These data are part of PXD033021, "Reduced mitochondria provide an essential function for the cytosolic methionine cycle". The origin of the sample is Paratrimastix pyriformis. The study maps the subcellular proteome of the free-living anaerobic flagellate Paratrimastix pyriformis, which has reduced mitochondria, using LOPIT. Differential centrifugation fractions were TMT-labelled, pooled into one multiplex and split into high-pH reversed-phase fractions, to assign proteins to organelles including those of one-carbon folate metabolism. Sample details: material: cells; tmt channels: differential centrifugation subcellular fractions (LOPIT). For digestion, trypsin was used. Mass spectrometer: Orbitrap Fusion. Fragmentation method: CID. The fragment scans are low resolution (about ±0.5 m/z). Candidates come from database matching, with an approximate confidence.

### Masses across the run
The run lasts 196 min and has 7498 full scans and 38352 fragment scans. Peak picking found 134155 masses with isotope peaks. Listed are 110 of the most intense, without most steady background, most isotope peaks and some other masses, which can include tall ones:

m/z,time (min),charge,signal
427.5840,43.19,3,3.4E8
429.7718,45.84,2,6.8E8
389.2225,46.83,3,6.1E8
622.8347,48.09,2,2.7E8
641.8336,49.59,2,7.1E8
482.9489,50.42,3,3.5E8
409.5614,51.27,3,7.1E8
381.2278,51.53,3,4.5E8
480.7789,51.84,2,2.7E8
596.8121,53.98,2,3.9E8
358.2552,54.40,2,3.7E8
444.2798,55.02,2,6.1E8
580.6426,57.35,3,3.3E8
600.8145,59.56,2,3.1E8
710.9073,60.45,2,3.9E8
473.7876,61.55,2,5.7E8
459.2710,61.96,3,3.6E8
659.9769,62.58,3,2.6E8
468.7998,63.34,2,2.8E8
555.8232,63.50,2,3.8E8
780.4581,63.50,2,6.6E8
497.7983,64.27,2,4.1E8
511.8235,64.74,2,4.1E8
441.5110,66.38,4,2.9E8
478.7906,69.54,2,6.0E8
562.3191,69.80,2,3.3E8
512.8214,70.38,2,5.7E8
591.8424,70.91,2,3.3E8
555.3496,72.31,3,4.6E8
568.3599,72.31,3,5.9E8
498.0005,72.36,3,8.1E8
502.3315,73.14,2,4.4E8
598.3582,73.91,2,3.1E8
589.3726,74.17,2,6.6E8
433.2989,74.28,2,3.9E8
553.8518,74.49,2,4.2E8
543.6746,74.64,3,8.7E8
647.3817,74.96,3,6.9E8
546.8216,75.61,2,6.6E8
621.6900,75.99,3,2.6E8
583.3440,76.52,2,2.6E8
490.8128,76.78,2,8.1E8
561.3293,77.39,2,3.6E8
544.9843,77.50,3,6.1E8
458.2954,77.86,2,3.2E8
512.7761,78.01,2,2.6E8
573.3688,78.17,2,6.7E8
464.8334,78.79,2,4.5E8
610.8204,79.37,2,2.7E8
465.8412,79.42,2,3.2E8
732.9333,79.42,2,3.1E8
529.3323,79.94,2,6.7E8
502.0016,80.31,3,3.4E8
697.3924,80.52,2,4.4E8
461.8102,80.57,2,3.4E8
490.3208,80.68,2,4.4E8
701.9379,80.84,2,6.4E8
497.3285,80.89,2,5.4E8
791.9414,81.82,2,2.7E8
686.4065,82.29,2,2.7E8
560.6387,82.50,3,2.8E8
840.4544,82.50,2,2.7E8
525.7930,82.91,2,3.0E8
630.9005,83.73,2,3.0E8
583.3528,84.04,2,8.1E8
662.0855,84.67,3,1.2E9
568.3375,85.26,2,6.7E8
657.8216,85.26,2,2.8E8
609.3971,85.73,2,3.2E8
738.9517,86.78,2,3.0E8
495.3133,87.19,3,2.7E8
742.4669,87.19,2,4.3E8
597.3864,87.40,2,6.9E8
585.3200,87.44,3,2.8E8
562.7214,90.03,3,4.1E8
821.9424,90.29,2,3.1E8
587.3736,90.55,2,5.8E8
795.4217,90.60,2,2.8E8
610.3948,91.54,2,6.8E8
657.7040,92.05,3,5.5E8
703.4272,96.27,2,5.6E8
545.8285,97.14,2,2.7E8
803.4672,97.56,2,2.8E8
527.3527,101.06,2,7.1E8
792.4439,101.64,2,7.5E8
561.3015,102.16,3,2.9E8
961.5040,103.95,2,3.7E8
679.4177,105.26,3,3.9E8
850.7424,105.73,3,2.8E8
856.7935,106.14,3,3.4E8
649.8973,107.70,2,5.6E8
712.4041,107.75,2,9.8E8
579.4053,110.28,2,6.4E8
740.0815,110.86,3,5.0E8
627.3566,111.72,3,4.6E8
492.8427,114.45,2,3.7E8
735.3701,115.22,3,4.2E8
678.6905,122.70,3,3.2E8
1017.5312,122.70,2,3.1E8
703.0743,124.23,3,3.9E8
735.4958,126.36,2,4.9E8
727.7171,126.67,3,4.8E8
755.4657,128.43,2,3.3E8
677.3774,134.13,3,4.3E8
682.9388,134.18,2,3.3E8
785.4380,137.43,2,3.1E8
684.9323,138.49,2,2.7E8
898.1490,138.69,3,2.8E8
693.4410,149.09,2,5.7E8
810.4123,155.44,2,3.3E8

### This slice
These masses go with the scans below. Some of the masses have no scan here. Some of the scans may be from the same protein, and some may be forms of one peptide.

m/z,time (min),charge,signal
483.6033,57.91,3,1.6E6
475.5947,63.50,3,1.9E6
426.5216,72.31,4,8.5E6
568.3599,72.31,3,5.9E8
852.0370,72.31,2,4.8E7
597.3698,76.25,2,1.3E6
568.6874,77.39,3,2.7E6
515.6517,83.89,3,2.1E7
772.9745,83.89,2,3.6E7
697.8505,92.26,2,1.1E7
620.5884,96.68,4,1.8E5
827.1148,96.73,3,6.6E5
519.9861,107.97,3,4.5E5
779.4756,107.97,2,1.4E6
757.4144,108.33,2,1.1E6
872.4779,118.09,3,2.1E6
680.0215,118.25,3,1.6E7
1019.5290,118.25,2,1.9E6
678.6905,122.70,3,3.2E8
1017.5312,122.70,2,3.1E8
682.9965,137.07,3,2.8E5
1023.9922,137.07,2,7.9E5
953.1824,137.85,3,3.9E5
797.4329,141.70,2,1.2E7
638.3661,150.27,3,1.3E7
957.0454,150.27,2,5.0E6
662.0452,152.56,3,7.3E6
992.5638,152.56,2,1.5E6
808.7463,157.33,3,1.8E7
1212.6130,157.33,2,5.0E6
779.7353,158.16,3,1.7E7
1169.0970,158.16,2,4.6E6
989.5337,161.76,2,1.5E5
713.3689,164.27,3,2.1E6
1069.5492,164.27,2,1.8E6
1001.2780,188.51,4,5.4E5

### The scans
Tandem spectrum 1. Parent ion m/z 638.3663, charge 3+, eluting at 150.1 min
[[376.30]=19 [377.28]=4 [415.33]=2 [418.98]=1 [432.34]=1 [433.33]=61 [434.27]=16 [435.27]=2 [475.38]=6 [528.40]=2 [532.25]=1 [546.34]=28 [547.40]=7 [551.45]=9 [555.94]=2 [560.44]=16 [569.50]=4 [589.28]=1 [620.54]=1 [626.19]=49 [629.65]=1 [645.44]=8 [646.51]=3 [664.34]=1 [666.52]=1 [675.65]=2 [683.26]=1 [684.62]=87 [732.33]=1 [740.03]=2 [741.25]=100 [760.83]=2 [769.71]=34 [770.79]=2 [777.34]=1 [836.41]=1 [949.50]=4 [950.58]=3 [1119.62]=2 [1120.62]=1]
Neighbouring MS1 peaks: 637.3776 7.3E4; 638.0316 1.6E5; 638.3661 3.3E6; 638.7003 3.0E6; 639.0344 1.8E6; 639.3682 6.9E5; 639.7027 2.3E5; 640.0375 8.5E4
Interpreted peaks:
y1	376.30
y1 iso1	377.28
y2-18	415.33
y2	433.33
y2 iso1	434.27
b7^2+	475.38
y3	546.34
y3 iso1	547.40
b9-18^2+	560.44
b9^2+	569.50
b10-18^2+	626.19
y4	645.44
y4 iso1	646.51
b11^2+	684.62
b12^2+	741.25
b13^2+	769.71
b7	949.50
b7 iso1	950.58
Interpretation: [TMT6plex]-SSIFDGLSTMVIGK[TMT6plex]
Reliability: confident
Close rivals: none

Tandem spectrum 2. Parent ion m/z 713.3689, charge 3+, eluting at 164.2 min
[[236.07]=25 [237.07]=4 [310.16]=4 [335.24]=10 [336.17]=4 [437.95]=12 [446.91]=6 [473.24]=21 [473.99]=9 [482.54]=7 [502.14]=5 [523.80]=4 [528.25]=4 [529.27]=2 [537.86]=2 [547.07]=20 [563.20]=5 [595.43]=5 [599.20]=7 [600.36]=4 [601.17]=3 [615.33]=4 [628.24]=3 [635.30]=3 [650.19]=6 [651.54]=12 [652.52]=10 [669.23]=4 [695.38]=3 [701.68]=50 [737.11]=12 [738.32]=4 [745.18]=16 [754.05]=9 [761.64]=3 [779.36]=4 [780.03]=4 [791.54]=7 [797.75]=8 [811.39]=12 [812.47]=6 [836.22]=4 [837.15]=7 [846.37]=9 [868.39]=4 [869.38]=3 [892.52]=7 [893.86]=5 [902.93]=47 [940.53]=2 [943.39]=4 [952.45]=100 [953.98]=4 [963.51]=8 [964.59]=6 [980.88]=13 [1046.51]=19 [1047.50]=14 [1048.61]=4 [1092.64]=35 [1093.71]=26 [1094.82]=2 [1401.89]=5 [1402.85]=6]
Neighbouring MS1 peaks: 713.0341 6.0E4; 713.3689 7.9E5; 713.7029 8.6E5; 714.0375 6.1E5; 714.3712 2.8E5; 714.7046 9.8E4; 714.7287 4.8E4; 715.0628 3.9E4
Interpreted peaks:
y2	236.07
y3	335.24
b8^2+	547.07
y5	563.20
b9^2+	595.43
b4	628.24
y6	650.19
b11^2+	701.68
b12^2+	745.18
b5	791.54
b14^2+	846.37
b6	892.52
b15^2+	902.93
b16^2+	952.45
b7	963.51
b7 iso1	964.59
b17^2+	980.88
y10	1046.51
y10 iso1	1047.50
b8	1092.64
b8 iso1	1093.71
b11	1401.89
Interpretation: [TMT6plex]-GILDYTAEPIVSSDIVGC[Carbamidomethyl]
Reliability: confident
Close rivals: none

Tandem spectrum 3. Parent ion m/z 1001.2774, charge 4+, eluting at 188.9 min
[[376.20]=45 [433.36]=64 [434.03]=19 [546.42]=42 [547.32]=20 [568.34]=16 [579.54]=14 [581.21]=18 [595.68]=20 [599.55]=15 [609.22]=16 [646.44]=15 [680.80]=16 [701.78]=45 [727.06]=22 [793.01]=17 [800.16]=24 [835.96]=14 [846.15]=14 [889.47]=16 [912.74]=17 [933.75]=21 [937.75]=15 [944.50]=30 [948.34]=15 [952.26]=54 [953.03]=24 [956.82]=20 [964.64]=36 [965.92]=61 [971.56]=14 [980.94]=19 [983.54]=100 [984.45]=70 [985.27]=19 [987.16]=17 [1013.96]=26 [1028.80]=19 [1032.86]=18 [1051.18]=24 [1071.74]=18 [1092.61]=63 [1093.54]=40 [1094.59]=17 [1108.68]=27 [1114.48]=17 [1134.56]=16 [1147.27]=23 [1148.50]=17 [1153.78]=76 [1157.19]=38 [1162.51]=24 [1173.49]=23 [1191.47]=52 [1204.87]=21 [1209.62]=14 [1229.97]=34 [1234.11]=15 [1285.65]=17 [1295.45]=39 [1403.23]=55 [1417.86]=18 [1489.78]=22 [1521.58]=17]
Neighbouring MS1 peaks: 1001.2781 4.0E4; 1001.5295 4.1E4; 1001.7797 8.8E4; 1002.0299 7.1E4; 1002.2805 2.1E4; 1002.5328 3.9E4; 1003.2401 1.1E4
Against scan 2, this peptide measures about 1864.00 Da heavier. The peaks in common include that scan's b8, b14^2+ and b16^2+.
Interpreted peaks:
y1	376.20
y2	433.36
y3	546.42
y3 iso1	547.32
b14^2+	846.15
b16^2+	952.26
y7	964.64
b17-18^2+	971.56
b8	1092.61
b8 iso1	1093.54
y9	1134.56
Interpretation: [TMT6plex]-GILDYTAEPIVSSDIVGC[Carbamidomethyl]QASSIFDGLSTMVIGK[TMT6plex]
Reliability: tentative
Close rivals: none

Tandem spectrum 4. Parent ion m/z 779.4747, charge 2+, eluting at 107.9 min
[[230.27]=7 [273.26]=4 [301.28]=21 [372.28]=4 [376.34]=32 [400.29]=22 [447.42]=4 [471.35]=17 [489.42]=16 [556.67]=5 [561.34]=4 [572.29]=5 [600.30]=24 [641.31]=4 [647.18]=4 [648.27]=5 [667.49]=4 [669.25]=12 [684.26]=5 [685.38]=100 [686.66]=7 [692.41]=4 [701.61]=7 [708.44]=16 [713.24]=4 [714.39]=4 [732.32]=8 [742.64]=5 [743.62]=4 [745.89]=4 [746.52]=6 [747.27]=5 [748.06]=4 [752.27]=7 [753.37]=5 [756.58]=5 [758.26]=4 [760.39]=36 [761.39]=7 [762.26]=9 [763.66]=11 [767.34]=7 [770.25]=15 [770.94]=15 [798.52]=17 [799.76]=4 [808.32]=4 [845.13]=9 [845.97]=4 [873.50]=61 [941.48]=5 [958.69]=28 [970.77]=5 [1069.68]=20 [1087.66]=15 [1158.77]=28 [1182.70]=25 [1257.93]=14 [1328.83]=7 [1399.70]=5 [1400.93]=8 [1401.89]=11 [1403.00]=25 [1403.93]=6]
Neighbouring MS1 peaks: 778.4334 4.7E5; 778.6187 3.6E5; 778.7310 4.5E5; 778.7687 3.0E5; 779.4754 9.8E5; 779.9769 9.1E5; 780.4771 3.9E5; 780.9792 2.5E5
Interpreted peaks:
a1	273.26
b1	301.28
a2	372.28
y1	376.34
b2	400.29
b3	471.35
y2	489.42
b4	600.30
y4-18	667.49
y4	685.38
b5	760.39
b5 iso1	761.39
y5	798.52
b6	873.50
y6	958.69
b8 or y7-18	1069.68
y7	1087.66
y8	1158.77
b9	1182.70
y9	1257.93
Interpretation: [TMT6plex]-AVAEC[Carbamidomethyl]LPVLK[TMT6plex]
Reliability: confident
Close rivals: none

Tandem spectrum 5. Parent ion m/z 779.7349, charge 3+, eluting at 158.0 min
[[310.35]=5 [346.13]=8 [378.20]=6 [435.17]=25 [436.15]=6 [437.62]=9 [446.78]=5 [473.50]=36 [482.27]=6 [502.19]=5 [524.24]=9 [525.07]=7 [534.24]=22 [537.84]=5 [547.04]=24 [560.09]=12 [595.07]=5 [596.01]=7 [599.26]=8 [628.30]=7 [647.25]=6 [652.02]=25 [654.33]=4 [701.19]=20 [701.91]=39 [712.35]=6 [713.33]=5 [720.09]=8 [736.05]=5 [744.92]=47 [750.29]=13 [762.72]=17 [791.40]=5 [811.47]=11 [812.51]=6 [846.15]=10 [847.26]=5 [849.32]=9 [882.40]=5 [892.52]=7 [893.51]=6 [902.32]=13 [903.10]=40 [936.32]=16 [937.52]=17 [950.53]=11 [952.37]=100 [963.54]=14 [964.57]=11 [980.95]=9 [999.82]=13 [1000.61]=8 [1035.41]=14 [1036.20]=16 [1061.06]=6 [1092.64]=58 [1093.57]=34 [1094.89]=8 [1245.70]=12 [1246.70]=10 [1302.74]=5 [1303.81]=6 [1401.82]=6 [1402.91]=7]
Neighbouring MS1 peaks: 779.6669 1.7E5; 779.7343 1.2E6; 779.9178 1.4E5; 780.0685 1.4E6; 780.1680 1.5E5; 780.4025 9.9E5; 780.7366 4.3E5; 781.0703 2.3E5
Relative to scan 2, this peptide measures about 199.10 Da heavier. Recurring here: that scan's b7, b8, b8^2+, b11, b12^2+, b14^2+, b16^2+ and b17^2+. Shifted by that mass: scan 2's y2 to 435.17 (y4 here), y3 to 534.24 (y5 here), y6 to 849.32 (y8 here), y10 to 1245.70 (y12 here).
Interpreted peaks:
y3	378.20
y4	435.17
y4 iso1	436.15
y5	534.24
b8^2+	547.04
b4	628.30
y6	647.25
b10^2+	652.02
b12-18^2+	736.05
b12^2+	744.92
b5	791.40
b14^2+	846.15
y8	849.32
b6	892.52
b15^2+	902.32
y9	936.32
b16^2+	952.37
b7	963.54
b7 iso1	964.57
b17^2+	980.95
y10	1035.41
b8	1092.64
b8 iso1	1093.57
y12	1245.70
y12 iso1	1246.70
b10	1302.74
b11	1401.82
Interpretation: [TMT6plex]-GILDYTAEPIVSSDIVGC[Carbamidomethyl]QA
Reliability: confident
Close rivals: none

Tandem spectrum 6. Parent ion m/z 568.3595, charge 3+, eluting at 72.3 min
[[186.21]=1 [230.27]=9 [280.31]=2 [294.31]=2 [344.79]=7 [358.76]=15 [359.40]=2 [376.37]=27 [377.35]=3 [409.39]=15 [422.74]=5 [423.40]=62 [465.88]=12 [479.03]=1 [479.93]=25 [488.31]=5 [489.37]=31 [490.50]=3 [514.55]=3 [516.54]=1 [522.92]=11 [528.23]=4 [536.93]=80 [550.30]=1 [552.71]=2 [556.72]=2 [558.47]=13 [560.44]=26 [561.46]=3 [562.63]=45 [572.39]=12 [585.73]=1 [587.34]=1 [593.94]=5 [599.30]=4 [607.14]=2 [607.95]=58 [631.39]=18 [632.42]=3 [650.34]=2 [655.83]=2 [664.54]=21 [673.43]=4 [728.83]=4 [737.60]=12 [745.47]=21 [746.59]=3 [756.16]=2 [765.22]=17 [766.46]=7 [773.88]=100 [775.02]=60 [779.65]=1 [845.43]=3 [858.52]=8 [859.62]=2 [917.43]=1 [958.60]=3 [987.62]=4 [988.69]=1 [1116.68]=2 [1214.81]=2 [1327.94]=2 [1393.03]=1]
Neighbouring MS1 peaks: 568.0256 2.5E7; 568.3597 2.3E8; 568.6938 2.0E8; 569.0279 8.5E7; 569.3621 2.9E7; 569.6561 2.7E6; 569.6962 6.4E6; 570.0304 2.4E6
Interpreted peaks:
b1^2+	294.31
b2^2+	358.76
y1	376.37
y1 iso1	377.35
b3^2+	423.40
b4^2+	479.93
y2	489.37
y2 iso1	490.50
b5^2+	536.93
y3	560.44
y3 iso1	561.46
prec-18^3+	562.63
b6^2+	572.39
b7^2+	607.95
y4	631.39
y4 iso1	632.42
b8^2+	664.54
y5	745.47
y5 iso1	746.59
b3	845.43
y6	858.52
y6 iso1	859.62
b4	958.60
y7	987.62
y7 iso1	988.69
y8	1116.68
b7	1214.81
Interpretation: [TMT6plex]-K[TMT6plex]EEINAAIK[TMT6plex]
Reliability: confident
Close rivals: none

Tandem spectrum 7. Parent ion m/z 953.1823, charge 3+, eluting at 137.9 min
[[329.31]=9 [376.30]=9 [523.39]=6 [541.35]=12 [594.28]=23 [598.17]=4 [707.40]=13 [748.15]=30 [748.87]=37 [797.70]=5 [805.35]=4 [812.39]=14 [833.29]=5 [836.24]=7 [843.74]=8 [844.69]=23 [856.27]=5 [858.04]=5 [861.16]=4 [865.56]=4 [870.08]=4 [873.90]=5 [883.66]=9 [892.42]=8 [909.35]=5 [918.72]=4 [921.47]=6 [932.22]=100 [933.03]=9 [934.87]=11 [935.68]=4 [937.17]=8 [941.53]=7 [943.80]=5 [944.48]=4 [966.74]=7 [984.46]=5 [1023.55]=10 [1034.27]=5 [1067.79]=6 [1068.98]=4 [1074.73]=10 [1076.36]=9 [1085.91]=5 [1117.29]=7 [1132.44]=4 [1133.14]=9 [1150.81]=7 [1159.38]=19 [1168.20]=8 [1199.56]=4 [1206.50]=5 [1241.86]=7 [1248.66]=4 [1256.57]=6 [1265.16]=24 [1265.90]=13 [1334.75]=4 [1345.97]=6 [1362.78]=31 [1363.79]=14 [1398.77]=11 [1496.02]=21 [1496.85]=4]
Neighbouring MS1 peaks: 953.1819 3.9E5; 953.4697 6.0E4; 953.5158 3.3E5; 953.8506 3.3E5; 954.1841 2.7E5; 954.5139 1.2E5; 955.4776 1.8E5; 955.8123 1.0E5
Interpreted peaks:
b1	329.31
y1	376.30
b3	541.35
y3	594.28
y4	707.40
y11^2+	748.87
b6	812.39
b14^2+	836.24
y5	844.69
b7-18	865.56
b7 or b15-18^2+	883.66
b15^2+	892.42
y6	943.80
b8	984.46
y16^2+	1023.55
y7	1074.73
b18^2+	1076.36
y19^2+ or b20-18^2+	1159.38
b20^2+	1168.20
b21^2+	1241.86
b10	1248.66
y21^2+	1265.16
b11	1362.78
b11 iso1	1363.79
y10	1398.77
y11	1496.02
y11 iso1	1496.85
Interpretation: [TMT6plex]-VPDGVDATTYNPPNIMVHLAFK[TMT6plex]
Reliability: confident
Close rivals: none

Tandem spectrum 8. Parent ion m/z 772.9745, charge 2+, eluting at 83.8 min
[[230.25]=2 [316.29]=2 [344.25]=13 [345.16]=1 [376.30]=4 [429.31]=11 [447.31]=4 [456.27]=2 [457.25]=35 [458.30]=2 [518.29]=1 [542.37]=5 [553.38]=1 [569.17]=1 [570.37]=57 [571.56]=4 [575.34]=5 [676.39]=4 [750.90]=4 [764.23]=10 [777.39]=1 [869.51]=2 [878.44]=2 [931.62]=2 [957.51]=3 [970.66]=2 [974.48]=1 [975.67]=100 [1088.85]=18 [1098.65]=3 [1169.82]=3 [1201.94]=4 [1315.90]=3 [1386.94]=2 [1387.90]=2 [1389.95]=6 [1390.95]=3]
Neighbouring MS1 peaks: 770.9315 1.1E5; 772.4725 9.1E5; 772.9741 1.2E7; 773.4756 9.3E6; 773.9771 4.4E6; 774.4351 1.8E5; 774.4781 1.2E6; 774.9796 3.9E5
Interpreted peaks:
a1	316.29
b1	344.25
y1	376.30
a2 or y2-18	429.31
y2	447.31
b2	457.25
b2 iso1	458.30
y3	518.29
a3	542.37
b3-17	553.38
b3	570.37
b3 iso1	571.56
y4	575.34
y5	676.39
prec-18^2+	764.23
b6	869.51
y7	878.44
y8-18	957.51
b7	970.66
y8	975.67
y9	1088.85
b9	1098.65
b10	1169.82
y10	1201.94
Interpretation: [TMT6plex]-NIIPTTTGAAK[TMT6plex]
Reliability: confident
Close rivals: none

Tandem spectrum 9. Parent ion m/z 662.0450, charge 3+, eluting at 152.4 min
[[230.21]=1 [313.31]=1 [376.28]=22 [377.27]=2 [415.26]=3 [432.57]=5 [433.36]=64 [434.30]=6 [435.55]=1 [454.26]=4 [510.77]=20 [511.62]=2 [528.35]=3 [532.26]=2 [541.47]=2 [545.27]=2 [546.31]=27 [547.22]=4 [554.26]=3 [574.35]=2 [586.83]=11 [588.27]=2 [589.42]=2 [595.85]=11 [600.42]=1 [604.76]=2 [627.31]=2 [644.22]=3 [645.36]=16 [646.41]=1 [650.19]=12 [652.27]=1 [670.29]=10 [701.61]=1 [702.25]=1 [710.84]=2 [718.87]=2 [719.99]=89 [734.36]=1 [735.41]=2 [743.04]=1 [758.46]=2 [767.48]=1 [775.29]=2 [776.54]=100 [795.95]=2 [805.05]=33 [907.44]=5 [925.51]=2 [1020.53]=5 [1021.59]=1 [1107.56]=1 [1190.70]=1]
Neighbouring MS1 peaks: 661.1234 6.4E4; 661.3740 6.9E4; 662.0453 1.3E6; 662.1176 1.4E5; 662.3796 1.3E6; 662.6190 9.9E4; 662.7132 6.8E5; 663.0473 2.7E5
Relative to scan 1, this peptide measures about 71.04 Da heavier. The peaks in common include that scan's y1, y2, y3 and y4. Moved by the same mass, divided by the ion's charge: scan 1's b7 to 1020.53 (b8 here), b7^2+ to 510.77 (b8^2+ here), b11^2+ to 719.99 (b12^2+ here), b13^2+ to 805.05 (b14^2+ here).
Interpreted peaks:
y1	376.28
y1 iso1	377.27
y2-18	415.26
y2	433.36
y2 iso1	434.30
b7^2+	454.26
b8^2+	510.77
y3-18	528.35
b9-18^2+	545.27
y3	546.31
y3 iso1	547.22
b9^2+	554.26
b10-18^2+	595.85
y4	645.36
y4 iso1	646.41
b11^2+	670.29
b12-18^2+	710.84
b12^2+	719.99
y5-18	758.46
y5 or b13^2+	776.54
b14^2+	805.05
b7	907.44
b8	1020.53
b8 iso1	1021.59
Interpretation: [TMT6plex]-ASSIFDGLSTMVIGK[TMT6plex]
Reliability: confident
Close rivals: none

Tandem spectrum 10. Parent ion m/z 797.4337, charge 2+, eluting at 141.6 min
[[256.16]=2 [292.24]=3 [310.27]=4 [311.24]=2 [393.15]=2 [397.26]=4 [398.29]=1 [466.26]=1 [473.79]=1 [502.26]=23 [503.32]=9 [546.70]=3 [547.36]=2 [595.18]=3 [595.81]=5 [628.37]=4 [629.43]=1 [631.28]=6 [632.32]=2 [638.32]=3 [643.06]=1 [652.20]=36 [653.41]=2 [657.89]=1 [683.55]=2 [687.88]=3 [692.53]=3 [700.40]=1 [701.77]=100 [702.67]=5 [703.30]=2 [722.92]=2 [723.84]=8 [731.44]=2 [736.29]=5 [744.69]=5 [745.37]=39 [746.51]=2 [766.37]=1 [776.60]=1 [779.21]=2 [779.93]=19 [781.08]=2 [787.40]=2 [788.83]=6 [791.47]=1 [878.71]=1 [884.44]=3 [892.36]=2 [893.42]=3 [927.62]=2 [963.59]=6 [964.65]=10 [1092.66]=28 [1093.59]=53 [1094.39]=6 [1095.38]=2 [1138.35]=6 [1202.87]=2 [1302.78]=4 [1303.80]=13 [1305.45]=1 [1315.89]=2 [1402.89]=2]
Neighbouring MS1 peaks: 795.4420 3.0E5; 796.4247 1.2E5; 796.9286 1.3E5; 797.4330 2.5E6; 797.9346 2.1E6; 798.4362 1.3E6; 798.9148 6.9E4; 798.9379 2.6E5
Against scan 2, this peptide measures about 544.23 Da lighter. Recurring here: scan 2's b4, b6, b7 and b8. Shifted by that mass: that scan's y10 to 502.26 (y5 here).
Interpreted peaks:
y3	292.24
y5	502.26
y5 iso1	503.32
b4	628.37
b4 iso1	629.43
y6	631.28
y6 iso1	632.32
b6	892.36
b7	963.59
b8	1092.66
b10	1302.78
Interpretation: [TMT6plex]-GILDYTAEPIVSS
Reliability: fairly confident
Close rivals: none

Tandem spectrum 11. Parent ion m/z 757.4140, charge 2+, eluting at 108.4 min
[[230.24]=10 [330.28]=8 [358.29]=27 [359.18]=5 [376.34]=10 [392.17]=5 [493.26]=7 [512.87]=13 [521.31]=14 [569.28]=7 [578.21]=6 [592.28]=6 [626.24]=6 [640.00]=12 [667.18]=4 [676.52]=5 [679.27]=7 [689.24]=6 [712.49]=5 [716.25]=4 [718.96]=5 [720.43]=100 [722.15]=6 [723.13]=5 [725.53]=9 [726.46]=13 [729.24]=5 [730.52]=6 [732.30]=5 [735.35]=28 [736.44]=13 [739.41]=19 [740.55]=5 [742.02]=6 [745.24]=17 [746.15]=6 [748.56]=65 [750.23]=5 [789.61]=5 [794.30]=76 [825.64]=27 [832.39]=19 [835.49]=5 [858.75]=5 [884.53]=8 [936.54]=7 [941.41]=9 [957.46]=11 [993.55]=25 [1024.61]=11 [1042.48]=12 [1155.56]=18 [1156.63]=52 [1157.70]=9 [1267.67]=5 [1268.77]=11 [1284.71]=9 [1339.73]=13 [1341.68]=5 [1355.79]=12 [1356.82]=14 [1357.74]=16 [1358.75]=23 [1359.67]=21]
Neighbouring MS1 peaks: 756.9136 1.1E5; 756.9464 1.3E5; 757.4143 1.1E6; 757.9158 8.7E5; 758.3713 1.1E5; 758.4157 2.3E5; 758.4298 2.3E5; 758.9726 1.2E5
Interpreted peaks:
a1	330.28
b1	358.29
a2	493.26
b2	521.31
b3	578.21
b4	679.27
y6	720.43
prec-18^2+	748.56
b5	794.30
y7	835.49
y8	936.54
b6	941.41
y9	993.55
b7	1042.48
b8	1155.56
y10	1156.63
y10 iso1	1157.70
b9	1268.77
b10	1339.73
Interpretation: [TMT6plex]-QYGTDFTLLAR
Reliability: confident
Close rivals: none

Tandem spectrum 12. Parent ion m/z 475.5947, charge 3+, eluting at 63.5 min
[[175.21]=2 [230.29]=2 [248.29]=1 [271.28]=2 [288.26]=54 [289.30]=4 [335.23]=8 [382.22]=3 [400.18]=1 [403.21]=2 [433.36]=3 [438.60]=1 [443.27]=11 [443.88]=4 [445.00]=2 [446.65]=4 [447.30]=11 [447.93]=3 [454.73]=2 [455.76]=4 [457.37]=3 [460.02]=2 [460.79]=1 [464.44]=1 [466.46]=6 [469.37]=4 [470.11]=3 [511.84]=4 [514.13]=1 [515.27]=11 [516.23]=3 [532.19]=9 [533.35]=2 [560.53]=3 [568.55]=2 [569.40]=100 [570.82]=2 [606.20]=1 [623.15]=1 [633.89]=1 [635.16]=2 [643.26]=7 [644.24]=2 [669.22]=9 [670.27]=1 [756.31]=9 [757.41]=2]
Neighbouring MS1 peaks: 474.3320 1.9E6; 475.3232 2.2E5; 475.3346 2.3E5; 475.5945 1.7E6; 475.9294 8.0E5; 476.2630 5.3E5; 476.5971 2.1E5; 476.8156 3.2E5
Interpreted peaks:
y2	288.26
y5^2+	335.23
b2-18	382.22
b6^2+	447.30
y7^2+	455.76
b7^2+	511.84
b3	515.27
b3 iso1	516.23
y4	532.19
y4 iso1	533.35
b8^2+	569.40
b4	643.26
b4 iso1	644.24
y5	669.22
y5 iso1	670.27
b5	756.31
b5 iso1	757.41
Interpretation: [TMT6plex]-VADQIHEDLR
Reliability: confident
Close rivals: none

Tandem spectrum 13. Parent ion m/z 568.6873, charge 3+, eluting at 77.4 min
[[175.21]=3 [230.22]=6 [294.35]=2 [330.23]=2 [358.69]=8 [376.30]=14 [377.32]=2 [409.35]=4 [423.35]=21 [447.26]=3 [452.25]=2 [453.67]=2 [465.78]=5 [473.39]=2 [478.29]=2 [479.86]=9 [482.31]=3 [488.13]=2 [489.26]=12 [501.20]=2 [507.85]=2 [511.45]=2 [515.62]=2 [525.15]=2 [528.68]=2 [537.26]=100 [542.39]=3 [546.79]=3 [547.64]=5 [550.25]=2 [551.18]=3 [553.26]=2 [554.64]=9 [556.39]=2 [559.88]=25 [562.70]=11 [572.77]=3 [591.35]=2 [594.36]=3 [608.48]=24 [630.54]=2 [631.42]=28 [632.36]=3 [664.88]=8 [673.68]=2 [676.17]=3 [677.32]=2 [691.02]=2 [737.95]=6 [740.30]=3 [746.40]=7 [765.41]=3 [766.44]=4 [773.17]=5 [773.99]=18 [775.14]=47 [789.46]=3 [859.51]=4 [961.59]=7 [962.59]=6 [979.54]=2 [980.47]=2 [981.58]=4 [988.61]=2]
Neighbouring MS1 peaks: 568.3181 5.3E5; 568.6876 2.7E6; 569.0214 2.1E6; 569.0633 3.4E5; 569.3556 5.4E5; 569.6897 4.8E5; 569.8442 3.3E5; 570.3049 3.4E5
Compared with scan 6, the neutral mass is about 0.98 Da heavier. The peaks in common include scan 6's b3^2+, b4^2+, b5^2+, b6^2+, b8^2+, y1, y2 and y4.
Interpreted peaks:
b2^2+	358.69
y1	376.30
y1 iso1	377.32
b3^2+	423.35
b4^2+	479.86
y2	489.26
b5^2+	537.26
y3-18	542.39
prec-18^3+	562.70
b6^2+	572.77
b7^2+	608.48
y4	631.42
y4 iso1	632.36
b8^2+	664.88
y5	746.40
y6	859.51
Interpretation: [TMT6plex]-K[TMT6plex]EEIN[Deamidated]AAIK[TMT6plex]
Reliability: confident
Close rivals: none

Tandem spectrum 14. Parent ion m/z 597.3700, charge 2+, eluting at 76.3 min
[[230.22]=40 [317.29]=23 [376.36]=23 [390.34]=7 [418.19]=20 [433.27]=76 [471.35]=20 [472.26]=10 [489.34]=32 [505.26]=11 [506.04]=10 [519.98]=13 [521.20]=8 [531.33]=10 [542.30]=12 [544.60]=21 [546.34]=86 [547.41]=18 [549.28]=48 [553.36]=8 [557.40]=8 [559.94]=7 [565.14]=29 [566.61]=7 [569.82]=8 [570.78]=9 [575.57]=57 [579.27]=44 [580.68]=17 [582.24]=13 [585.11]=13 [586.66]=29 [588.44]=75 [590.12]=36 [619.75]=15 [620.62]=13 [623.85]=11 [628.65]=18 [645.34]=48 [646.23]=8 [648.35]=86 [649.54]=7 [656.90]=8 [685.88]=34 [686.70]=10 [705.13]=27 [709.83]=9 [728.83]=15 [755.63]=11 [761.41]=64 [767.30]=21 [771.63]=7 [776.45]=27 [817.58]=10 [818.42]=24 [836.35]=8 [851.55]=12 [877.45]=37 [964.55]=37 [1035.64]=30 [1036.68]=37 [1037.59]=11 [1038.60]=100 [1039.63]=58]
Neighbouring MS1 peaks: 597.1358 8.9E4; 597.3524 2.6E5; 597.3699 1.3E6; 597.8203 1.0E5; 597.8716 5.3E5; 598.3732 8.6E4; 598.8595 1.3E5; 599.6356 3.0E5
Against scan 1, this peptide measures about 719.35 Da lighter. Shared peaks include that scan's y1, y2, y3 and y4.
Interpreted peaks:
b1	317.29
y1	376.36
a2	390.34
b2	418.19
y2	433.27
b3-18	531.33
y3	546.34
y3 iso1	547.41
b3	549.28
prec-18^2+	588.44
y4	645.34
y4 iso1	646.23
b4	648.35
b4 iso1	649.54
b5	761.41
y5	776.45
b6	818.42
y6	877.45
Interpretation: [TMT6plex]-STMVIGK[TMT6plex]
Reliability: confident
Close rivals: none

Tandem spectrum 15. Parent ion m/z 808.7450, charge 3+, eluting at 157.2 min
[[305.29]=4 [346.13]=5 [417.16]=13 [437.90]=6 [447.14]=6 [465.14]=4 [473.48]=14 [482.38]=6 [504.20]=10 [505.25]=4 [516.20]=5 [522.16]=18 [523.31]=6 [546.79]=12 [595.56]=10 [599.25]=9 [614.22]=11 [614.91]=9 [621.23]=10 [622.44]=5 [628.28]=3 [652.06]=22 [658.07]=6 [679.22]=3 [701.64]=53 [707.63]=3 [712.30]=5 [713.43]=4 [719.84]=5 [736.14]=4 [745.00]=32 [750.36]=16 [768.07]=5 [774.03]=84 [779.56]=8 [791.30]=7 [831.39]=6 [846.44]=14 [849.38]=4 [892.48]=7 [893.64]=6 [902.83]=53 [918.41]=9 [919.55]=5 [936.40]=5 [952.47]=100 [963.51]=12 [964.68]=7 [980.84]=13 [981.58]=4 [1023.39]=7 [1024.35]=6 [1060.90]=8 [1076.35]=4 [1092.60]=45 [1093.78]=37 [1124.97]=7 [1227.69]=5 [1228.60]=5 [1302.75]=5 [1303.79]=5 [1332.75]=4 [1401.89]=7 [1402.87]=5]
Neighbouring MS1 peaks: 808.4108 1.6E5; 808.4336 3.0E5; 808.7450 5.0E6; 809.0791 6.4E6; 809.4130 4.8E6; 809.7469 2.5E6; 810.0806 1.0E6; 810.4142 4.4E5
Relative to scan 5, this peptide measures about 87.03 Da heavier. Shared peaks include scan 5's b8^2+, b10, b10^2+, b11, b12^2+, b14^2+, b16^2+ and b17^2+. Moved by the same mass: scan 5's y3 to 465.14 (y4 here), y4 to 522.16 (y5 here), y5 to 621.23 (y6 here), y8 to 936.40 (y9 here), y9 to 1023.39 (y10 here).
Interpreted peaks:
y3	305.29
y4-18	447.14
y4	465.14
y5-18	504.20
y5-18 iso1	505.25
y5	522.16
y5 iso1	523.31
b8^2+	546.79
b9^2+	595.56
y6	621.23
b4	628.28
b10^2+	652.06
b11^2+	701.64
b12^2+	745.00
b13-18^2+	779.56
b5	791.30
y8-18	831.39
b14^2+	846.44
y8	849.38
b6	892.48
b15^2+	902.83
y9-18	918.41
y9-18 iso1	919.55
y9	936.40
b16^2+	952.47
b7	963.51
b7 iso1	964.68
b17^2+	980.84
y10	1023.39
y10 iso1	1024.35
b8	1092.60
b8 iso1	1093.78
b10	1302.75
b10 iso1	1303.79
y13	1332.75
b11	1401.89
b11 iso1	1402.87
Interpretation: [TMT6plex]-GILDYTAEPIVSSDIVGC[Carbamidomethyl]QAS
Reliability: confident
Close rivals: none

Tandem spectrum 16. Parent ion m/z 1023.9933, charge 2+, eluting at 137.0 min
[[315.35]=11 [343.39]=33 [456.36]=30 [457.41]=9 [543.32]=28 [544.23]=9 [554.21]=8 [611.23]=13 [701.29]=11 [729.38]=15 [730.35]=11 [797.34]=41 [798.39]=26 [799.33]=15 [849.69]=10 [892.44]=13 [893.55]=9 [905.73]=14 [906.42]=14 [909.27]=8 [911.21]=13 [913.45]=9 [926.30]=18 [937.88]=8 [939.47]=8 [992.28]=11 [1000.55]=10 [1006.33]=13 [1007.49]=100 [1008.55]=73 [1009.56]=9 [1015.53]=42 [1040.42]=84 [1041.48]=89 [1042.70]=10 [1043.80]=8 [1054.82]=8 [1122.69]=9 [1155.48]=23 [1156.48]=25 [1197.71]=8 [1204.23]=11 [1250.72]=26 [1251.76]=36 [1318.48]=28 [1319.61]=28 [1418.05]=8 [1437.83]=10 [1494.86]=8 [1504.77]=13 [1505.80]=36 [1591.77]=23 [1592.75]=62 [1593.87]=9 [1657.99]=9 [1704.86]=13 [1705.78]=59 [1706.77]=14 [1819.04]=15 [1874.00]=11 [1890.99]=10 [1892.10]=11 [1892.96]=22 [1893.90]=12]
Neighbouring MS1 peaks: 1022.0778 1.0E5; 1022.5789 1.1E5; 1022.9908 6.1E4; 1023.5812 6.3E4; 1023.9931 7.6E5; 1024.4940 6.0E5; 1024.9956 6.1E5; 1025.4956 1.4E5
Interpreted peaks:
a1	315.35
b1	343.39
b2	456.36
b2 iso1	457.41
b3	543.32
b3 iso1	544.23
y4	554.21
y5	611.23
b4	729.38
y6	797.34
y6 iso1	798.39
b5	892.44
b5 iso1	893.55
y7-17	909.27
y7	926.30
b6	1007.49
b6 iso1	1008.55
y8	1040.42
y9	1155.48
b8	1250.72
y10	1318.48
y10 iso1	1319.61
y12	1591.77
Interpretation: [TMT6plex]-ILSWYDNEWGYSER
Reliability: confident
Close rivals: none

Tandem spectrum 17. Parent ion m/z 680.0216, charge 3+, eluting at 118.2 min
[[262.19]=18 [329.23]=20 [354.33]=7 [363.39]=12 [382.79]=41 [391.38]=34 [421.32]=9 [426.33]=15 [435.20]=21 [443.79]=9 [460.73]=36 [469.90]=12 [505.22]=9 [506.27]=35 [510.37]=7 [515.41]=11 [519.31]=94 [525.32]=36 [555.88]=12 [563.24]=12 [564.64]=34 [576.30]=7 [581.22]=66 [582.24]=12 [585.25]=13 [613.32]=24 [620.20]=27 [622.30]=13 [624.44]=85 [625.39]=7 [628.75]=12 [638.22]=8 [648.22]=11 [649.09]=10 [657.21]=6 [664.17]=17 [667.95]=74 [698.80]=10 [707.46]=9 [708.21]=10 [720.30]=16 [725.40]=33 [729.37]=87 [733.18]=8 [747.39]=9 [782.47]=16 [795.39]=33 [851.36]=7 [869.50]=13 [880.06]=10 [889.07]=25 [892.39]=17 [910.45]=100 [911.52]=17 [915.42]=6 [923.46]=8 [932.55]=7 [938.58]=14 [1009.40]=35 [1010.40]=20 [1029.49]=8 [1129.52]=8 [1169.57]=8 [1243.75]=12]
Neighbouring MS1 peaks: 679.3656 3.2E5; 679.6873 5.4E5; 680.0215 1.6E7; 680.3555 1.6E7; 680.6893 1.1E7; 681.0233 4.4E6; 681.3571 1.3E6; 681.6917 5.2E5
Interpreted peaks:
y2	262.19
b1	329.23
b5^2+	363.39
y3	391.38
b2	426.33
y8^2+	505.22
b8-18^2+	506.27
b8^2+	515.41
b3	525.32
b9-18^2+	555.88
y4-18	563.24
b9^2+	564.64
y9-18^2+	576.30
y4	581.22
y4 iso1	582.24
y9^2+	585.25
b10-18^2+	613.32
b10^2+	622.30
b4	624.44
b4 iso1	625.39
y10^2+	628.75
y11^2+	657.21
y12-18^2+	698.80
b5-18	707.46
y12^2+	708.21
b5	725.40
b12^2+	729.37
b6	782.47
y6	795.39
b7	869.50
b14-18^2+	880.06
b14^2+	889.07
y7-18	892.39
y7	910.45
y7 iso1	911.52
b15-18^2+	923.46
b15^2+	932.55
y8	1009.40
y8 iso1	1010.40
b8	1029.49
y9	1169.57
b10	1243.75
Interpretation: [TMT6plex]-VPVVTGSC[Carbamidomethyl]VDLTW[Trp->Kynurenin]ESR
Reliability: fairly confident
Close rivals: none

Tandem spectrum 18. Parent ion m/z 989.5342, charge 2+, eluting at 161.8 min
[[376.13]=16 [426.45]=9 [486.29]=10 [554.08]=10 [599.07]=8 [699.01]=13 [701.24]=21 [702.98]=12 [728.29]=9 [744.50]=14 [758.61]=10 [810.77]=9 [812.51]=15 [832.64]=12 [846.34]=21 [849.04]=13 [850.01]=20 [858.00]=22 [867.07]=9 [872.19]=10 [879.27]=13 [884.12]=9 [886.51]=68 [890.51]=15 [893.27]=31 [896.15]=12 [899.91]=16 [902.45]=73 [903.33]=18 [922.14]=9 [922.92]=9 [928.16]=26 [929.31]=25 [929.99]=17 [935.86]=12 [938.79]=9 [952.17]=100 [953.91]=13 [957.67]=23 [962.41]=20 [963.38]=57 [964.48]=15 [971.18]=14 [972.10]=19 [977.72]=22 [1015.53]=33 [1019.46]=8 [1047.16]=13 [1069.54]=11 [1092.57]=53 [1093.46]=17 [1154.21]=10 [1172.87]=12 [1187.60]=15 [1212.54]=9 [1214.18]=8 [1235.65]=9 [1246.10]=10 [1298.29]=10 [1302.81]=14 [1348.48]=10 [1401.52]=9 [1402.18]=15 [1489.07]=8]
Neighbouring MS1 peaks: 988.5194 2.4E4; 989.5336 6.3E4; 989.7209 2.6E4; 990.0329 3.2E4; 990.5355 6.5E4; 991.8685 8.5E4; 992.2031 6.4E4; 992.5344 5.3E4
Relative to scan 2, the neutral mass is about 160.03 Da lighter. Recurring here: scan 2's b7 and b8. Moved by the same mass: that scan's y10 to 886.51 (y9 here).
Interpreted peaks:
y9	886.51
b7	963.38
b7 iso1	964.48
y10	1015.53
b8	1092.57
b8 iso1	1093.46
y12	1187.60
b10	1302.81
Interpretation: [TMT6plex]-GILDYTAEPIVSSDIVG
Reliability: fairly confident
Close rivals: none

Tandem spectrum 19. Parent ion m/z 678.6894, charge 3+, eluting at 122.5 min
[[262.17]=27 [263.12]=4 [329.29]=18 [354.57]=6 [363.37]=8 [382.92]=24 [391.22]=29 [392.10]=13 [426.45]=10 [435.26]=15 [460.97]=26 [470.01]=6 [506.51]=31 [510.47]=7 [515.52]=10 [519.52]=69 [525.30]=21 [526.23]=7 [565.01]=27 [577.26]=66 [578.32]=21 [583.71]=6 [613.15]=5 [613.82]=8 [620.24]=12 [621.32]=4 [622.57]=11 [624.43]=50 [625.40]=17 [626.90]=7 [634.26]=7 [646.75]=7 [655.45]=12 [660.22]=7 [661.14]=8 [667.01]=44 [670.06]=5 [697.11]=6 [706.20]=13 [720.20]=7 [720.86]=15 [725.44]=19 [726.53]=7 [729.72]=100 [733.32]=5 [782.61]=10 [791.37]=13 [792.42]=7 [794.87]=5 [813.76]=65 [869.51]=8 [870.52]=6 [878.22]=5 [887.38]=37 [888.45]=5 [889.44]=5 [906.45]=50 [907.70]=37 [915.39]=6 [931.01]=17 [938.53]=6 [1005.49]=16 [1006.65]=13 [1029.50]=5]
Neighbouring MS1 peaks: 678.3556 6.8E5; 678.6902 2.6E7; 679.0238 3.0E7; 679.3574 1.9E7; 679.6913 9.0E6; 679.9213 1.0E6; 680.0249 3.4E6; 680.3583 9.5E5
Against scan 17, this peptide measures about 4.00 Da lighter. Recurring here: scan 17's b7, b8, b8^2+, b9^2+, b10^2+, b12^2+, y2 and y3. Shifted by that mass, divided by the ion's charge: that scan's b14^2+ to 887.38, y4 to 577.26, y6 to 791.37, y7 to 906.45, y8 to 1005.49.
Interpreted peaks:
y2	262.17
b1	329.29
b5^2+	363.37
y3	391.22
b7^2+	435.26
b8-18^2+	506.51
b8^2+	515.52
b3	525.30
b3 iso1	526.23
b9^2+	565.01
y4	577.26
y4 iso1	578.32
b10^2+	622.57
b4	624.43
b4 iso1	625.40
y10^2+	626.90
y11^2+	655.45
y5-18	660.22
y12^2+	706.20
b5	725.44
b5 iso1	726.53
b12^2+	729.72
b6	782.61
y6	791.37
y6 iso1	792.42
b13-18^2+	813.76
b7	869.51
b7 iso1	870.52
b14^2+	887.38
y7	906.45
y8	1005.49
b8	1029.50
Interpretation: [TMT6plex]-VPVVTGSC[Carbamidomethyl]VDLTWESR
Reliability: confident
Close rivals: none

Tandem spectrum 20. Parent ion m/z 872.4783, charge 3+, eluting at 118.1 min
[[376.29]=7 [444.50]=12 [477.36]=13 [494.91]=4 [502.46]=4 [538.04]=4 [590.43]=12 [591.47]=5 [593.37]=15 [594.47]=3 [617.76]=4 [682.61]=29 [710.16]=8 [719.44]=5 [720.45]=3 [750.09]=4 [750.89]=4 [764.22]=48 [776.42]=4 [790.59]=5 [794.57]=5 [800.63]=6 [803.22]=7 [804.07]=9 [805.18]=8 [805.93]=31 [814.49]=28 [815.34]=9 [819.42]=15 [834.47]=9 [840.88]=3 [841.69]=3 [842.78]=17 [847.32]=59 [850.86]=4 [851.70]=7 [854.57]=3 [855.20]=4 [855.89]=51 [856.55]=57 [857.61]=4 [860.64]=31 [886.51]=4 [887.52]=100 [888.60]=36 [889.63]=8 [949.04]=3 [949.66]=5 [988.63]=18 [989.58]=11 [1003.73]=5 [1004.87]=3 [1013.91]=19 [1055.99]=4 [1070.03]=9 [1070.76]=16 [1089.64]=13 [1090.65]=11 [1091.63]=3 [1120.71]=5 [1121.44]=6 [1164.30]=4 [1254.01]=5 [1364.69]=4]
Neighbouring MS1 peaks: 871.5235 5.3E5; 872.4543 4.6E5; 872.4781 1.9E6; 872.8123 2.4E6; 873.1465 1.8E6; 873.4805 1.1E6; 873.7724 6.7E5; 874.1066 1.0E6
Interpreted peaks:
y1	376.29
y6^2+	444.50
y2	477.36
y7^2+	494.91
b7^2+	502.46
b8^2+	538.04
y3	590.43
y3 iso1	591.47
b3	593.37
b3 iso1	594.47
b10^2+ or y10-18^2+	682.61
y4	719.44
b11^2+	764.22
y5	790.59
b12^2+	814.49
b13-18^2+	855.89
b6-18	856.55
b6-18 iso1	857.61
y6	887.52
y6 iso1	888.60
b15^2+	949.04
y7	988.63
y7 iso1	989.58
b16^2+	1013.91
b17^2+	1070.03
y8	1089.64
y8 iso1	1090.65
b18^2+	1120.71
y10-17	1364.69
Interpretation: [TMT6plex]-LHIPIAEAC[Carbamidomethyl]EYTTPAELTK[TMT6plex]
Reliability: confident
Close rivals: none

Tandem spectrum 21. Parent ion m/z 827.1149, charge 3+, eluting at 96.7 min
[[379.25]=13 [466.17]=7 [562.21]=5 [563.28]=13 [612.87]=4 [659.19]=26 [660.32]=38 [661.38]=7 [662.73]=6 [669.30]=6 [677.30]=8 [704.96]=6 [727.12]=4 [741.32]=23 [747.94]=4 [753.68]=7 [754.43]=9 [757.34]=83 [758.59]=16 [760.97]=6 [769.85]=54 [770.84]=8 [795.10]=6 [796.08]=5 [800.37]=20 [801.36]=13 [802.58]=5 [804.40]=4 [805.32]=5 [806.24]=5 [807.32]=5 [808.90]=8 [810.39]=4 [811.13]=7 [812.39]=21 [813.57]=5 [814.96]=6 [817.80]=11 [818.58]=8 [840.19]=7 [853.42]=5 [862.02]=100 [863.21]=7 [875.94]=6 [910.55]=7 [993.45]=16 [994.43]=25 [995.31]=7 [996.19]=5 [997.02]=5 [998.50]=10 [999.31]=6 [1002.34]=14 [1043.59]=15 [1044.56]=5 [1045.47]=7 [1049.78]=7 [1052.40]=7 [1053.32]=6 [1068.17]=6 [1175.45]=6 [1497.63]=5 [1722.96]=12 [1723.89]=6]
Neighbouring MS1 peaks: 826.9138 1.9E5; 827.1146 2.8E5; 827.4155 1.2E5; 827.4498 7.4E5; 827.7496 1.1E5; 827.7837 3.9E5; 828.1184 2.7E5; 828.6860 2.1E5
Interpreted peaks:
y7^2+	379.25
y4	466.17
y5	563.28
b8^2+	612.87
y6	660.32
y6 iso1	661.38
b9^2+	677.30
y14^2+ or b10^2+	741.32
y7	757.34
b11-18^2+	760.97
b11^2+	769.85
y8-18	810.39
b12-18^2+ or b12-17^2+	817.80
b13^2+	862.02
b14^2+	910.55
y10 or b6	998.50
y19^2+	1068.17
b13	1722.96
b13 iso1	1723.89
Interpretation: [TMT6plex]-DRPWLTPEEQGIAPPPPPPR
Reliability: confident
Close rivals: none

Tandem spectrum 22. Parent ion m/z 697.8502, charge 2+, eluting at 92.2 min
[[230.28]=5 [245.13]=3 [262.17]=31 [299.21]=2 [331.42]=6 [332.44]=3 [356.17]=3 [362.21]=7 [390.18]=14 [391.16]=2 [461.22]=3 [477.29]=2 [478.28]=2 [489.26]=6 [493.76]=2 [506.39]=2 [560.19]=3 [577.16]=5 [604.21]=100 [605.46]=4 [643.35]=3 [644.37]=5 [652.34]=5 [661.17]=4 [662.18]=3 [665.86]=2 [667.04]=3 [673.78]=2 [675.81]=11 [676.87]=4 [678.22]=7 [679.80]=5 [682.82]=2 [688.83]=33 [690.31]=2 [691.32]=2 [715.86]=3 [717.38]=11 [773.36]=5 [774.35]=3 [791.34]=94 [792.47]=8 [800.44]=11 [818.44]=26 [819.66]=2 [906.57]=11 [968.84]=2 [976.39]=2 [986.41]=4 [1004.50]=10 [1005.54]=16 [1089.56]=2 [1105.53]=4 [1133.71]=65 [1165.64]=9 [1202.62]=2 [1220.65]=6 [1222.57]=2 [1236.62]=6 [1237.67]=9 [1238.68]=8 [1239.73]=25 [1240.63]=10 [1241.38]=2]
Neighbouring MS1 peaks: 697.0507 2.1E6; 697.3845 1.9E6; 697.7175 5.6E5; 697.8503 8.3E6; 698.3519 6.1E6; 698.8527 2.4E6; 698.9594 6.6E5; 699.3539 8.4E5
Relative to scan 19, the neutral mass is about 639.36 Da lighter. The peaks in common include that scan's y2, y3, y6, y7 and y8. Moved by the same mass: that scan's b8 to 390.18 (b1 here).
Interpreted peaks:
y2-17	245.13
y2	262.17
a1	362.21
b1	390.18
y3	391.16
a2	461.22
b2	489.26
y4-17	560.19
b3	604.21
y5	678.22
prec-18^2+	688.83
b4	717.38
y6-18	773.36
y6	791.34
y6 iso1	792.47
b5-18	800.44
b5	818.44
y7	906.57
b6-18	986.41
b6	1004.50
y8	1005.54
a7	1105.53
b7	1133.71
b8-18	1202.62
b8	1220.65
Interpretation: [TMT6plex]-C[Carbamidomethyl]VDLTWESR
Reliability: confident
Close rivals: none

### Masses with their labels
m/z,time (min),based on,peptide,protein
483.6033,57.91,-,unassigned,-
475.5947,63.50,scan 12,[TMT6plex]-VADQIHEDLR,GAPDH3
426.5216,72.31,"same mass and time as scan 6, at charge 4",[TMT6plex]-K[TMT6plex]EEINAAIK[TMT6plex],GAPDH3
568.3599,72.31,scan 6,[TMT6plex]-K[TMT6plex]EEINAAIK[TMT6plex],GAPDH3
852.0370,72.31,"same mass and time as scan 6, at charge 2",[TMT6plex]-K[TMT6plex]EEINAAIK[TMT6plex],GAPDH3
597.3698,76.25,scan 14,[TMT6plex]-STMVIGK[TMT6plex],GAPDH3
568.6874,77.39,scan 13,[TMT6plex]-K[TMT6plex]EEIN[Deamidated]AAIK[TMT6plex],GAPDH3
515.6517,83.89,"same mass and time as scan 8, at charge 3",[TMT6plex]-NIIPTTTGAAK[TMT6plex],GAPDH3
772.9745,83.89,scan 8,[TMT6plex]-NIIPTTTGAAK[TMT6plex],GAPDH3
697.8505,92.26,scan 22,[TMT6plex]-C[Carbamidomethyl]VDLTWESR,GAPDH3
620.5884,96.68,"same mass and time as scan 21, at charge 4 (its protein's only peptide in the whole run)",[TMT6plex]-DRPWLTPEEQGIAPPPPPPR,VLRF1 domain-containing protein (A0ABQ8UBW7) (rests on one peptide)
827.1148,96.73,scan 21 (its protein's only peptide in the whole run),[TMT6plex]-DRPWLTPEEQGIAPPPPPPR,VLRF1 domain-containing protein (A0ABQ8UBW7) (rests on one peptide)
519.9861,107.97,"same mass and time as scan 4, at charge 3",[TMT6plex]-AVAEC[Carbamidomethyl]LPVLK[TMT6plex],GAPDH3
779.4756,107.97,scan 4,[TMT6plex]-AVAEC[Carbamidomethyl]LPVLK[TMT6plex],GAPDH3
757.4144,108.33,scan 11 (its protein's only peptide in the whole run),[TMT6plex]-QYGTDFTLLAR,Transcription factor TFIIIB component b (A0ABQ8UQW2) (rests on one peptide)
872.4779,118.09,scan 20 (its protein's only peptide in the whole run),[TMT6plex]-LHIPIAEAC[Carbamidomethyl]EYTTPAELTK[TMT6plex],U3 small nucleolar RNA-associated protein 25 (A0ABQ8UPP0) (rests on one peptide)
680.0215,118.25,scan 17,[TMT6plex]-VPVVTGSC[Carbamidomethyl]VDLTW[Trp->Kynurenin]ESR,GAPDH3
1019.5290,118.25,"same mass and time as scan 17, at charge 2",[TMT6plex]-VPVVTGSC[Carbamidomethyl]VDLTW[Trp->Kynurenin]ESR,GAPDH3
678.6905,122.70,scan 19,[TMT6plex]-VPVVTGSC[Carbamidomethyl]VDLTWESR,GAPDH3
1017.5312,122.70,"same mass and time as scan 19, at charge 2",[TMT6plex]-VPVVTGSC[Carbamidomethyl]VDLTWESR,GAPDH3
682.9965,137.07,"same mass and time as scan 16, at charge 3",[TMT6plex]-ILSWYDNEWGYSER,GAPDH3
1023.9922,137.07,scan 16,[TMT6plex]-ILSWYDNEWGYSER,GAPDH3
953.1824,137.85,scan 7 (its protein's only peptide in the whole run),[TMT6plex]-VPDGVDATTYNPPNIMVHLAFK[TMT6plex],Uncharacterized protein (A0ABQ8UDQ1) (rests on one peptide)
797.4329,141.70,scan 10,[TMT6plex]-GILDYTAEPIVSS,GAPDH3
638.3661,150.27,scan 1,[TMT6plex]-SSIFDGLSTMVIGK[TMT6plex],GAPDH3
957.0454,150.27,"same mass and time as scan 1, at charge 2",[TMT6plex]-SSIFDGLSTMVIGK[TMT6plex],GAPDH3
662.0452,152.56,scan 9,[TMT6plex]-ASSIFDGLSTMVIGK[TMT6plex],GAPDH3
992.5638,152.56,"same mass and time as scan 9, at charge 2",[TMT6plex]-ASSIFDGLSTMVIGK[TMT6plex],GAPDH3
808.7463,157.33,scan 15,[TMT6plex]-GILDYTAEPIVSSDIVGC[Carbamidomethyl]QAS,GAPDH3
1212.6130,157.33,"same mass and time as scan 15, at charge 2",[TMT6plex]-GILDYTAEPIVSSDIVGC[Carbamidomethyl]QAS,GAPDH3
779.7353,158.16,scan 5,[TMT6plex]-GILDYTAEPIVSSDIVGC[Carbamidomethyl]QA,GAPDH3
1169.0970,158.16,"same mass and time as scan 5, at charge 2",[TMT6plex]-GILDYTAEPIVSSDIVGC[Carbamidomethyl]QA,GAPDH3
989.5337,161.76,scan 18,[TMT6plex]-GILDYTAEPIVSSDIVG,GAPDH3
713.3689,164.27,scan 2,[TMT6plex]-GILDYTAEPIVSSDIVGC[Carbamidomethyl],GAPDH3
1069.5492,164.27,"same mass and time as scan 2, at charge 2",[TMT6plex]-GILDYTAEPIVSSDIVGC[Carbamidomethyl],GAPDH3
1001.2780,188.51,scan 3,[TMT6plex]-GILDYTAEPIVSSDIVGC[Carbamidomethyl]QASSIFDGLSTMVIGK[TMT6plex] (uncertain),"GAPDH3, if the peptide is right"

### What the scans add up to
- Scans 1, 2, 4, 5, 6, 8, 9, 10, 12, 13, 14, 15, 16, 17, 18, 19 and 22: 15 peptides of Glyceraldehyde-3-phosphate dehydrogenase (GAPDH3, A0SNX1). These scans cover residues 202-211, 219-239, 249-264, 269-277, 286-319 and 324-337 of its 351 residues. Scan 3 may belong here too.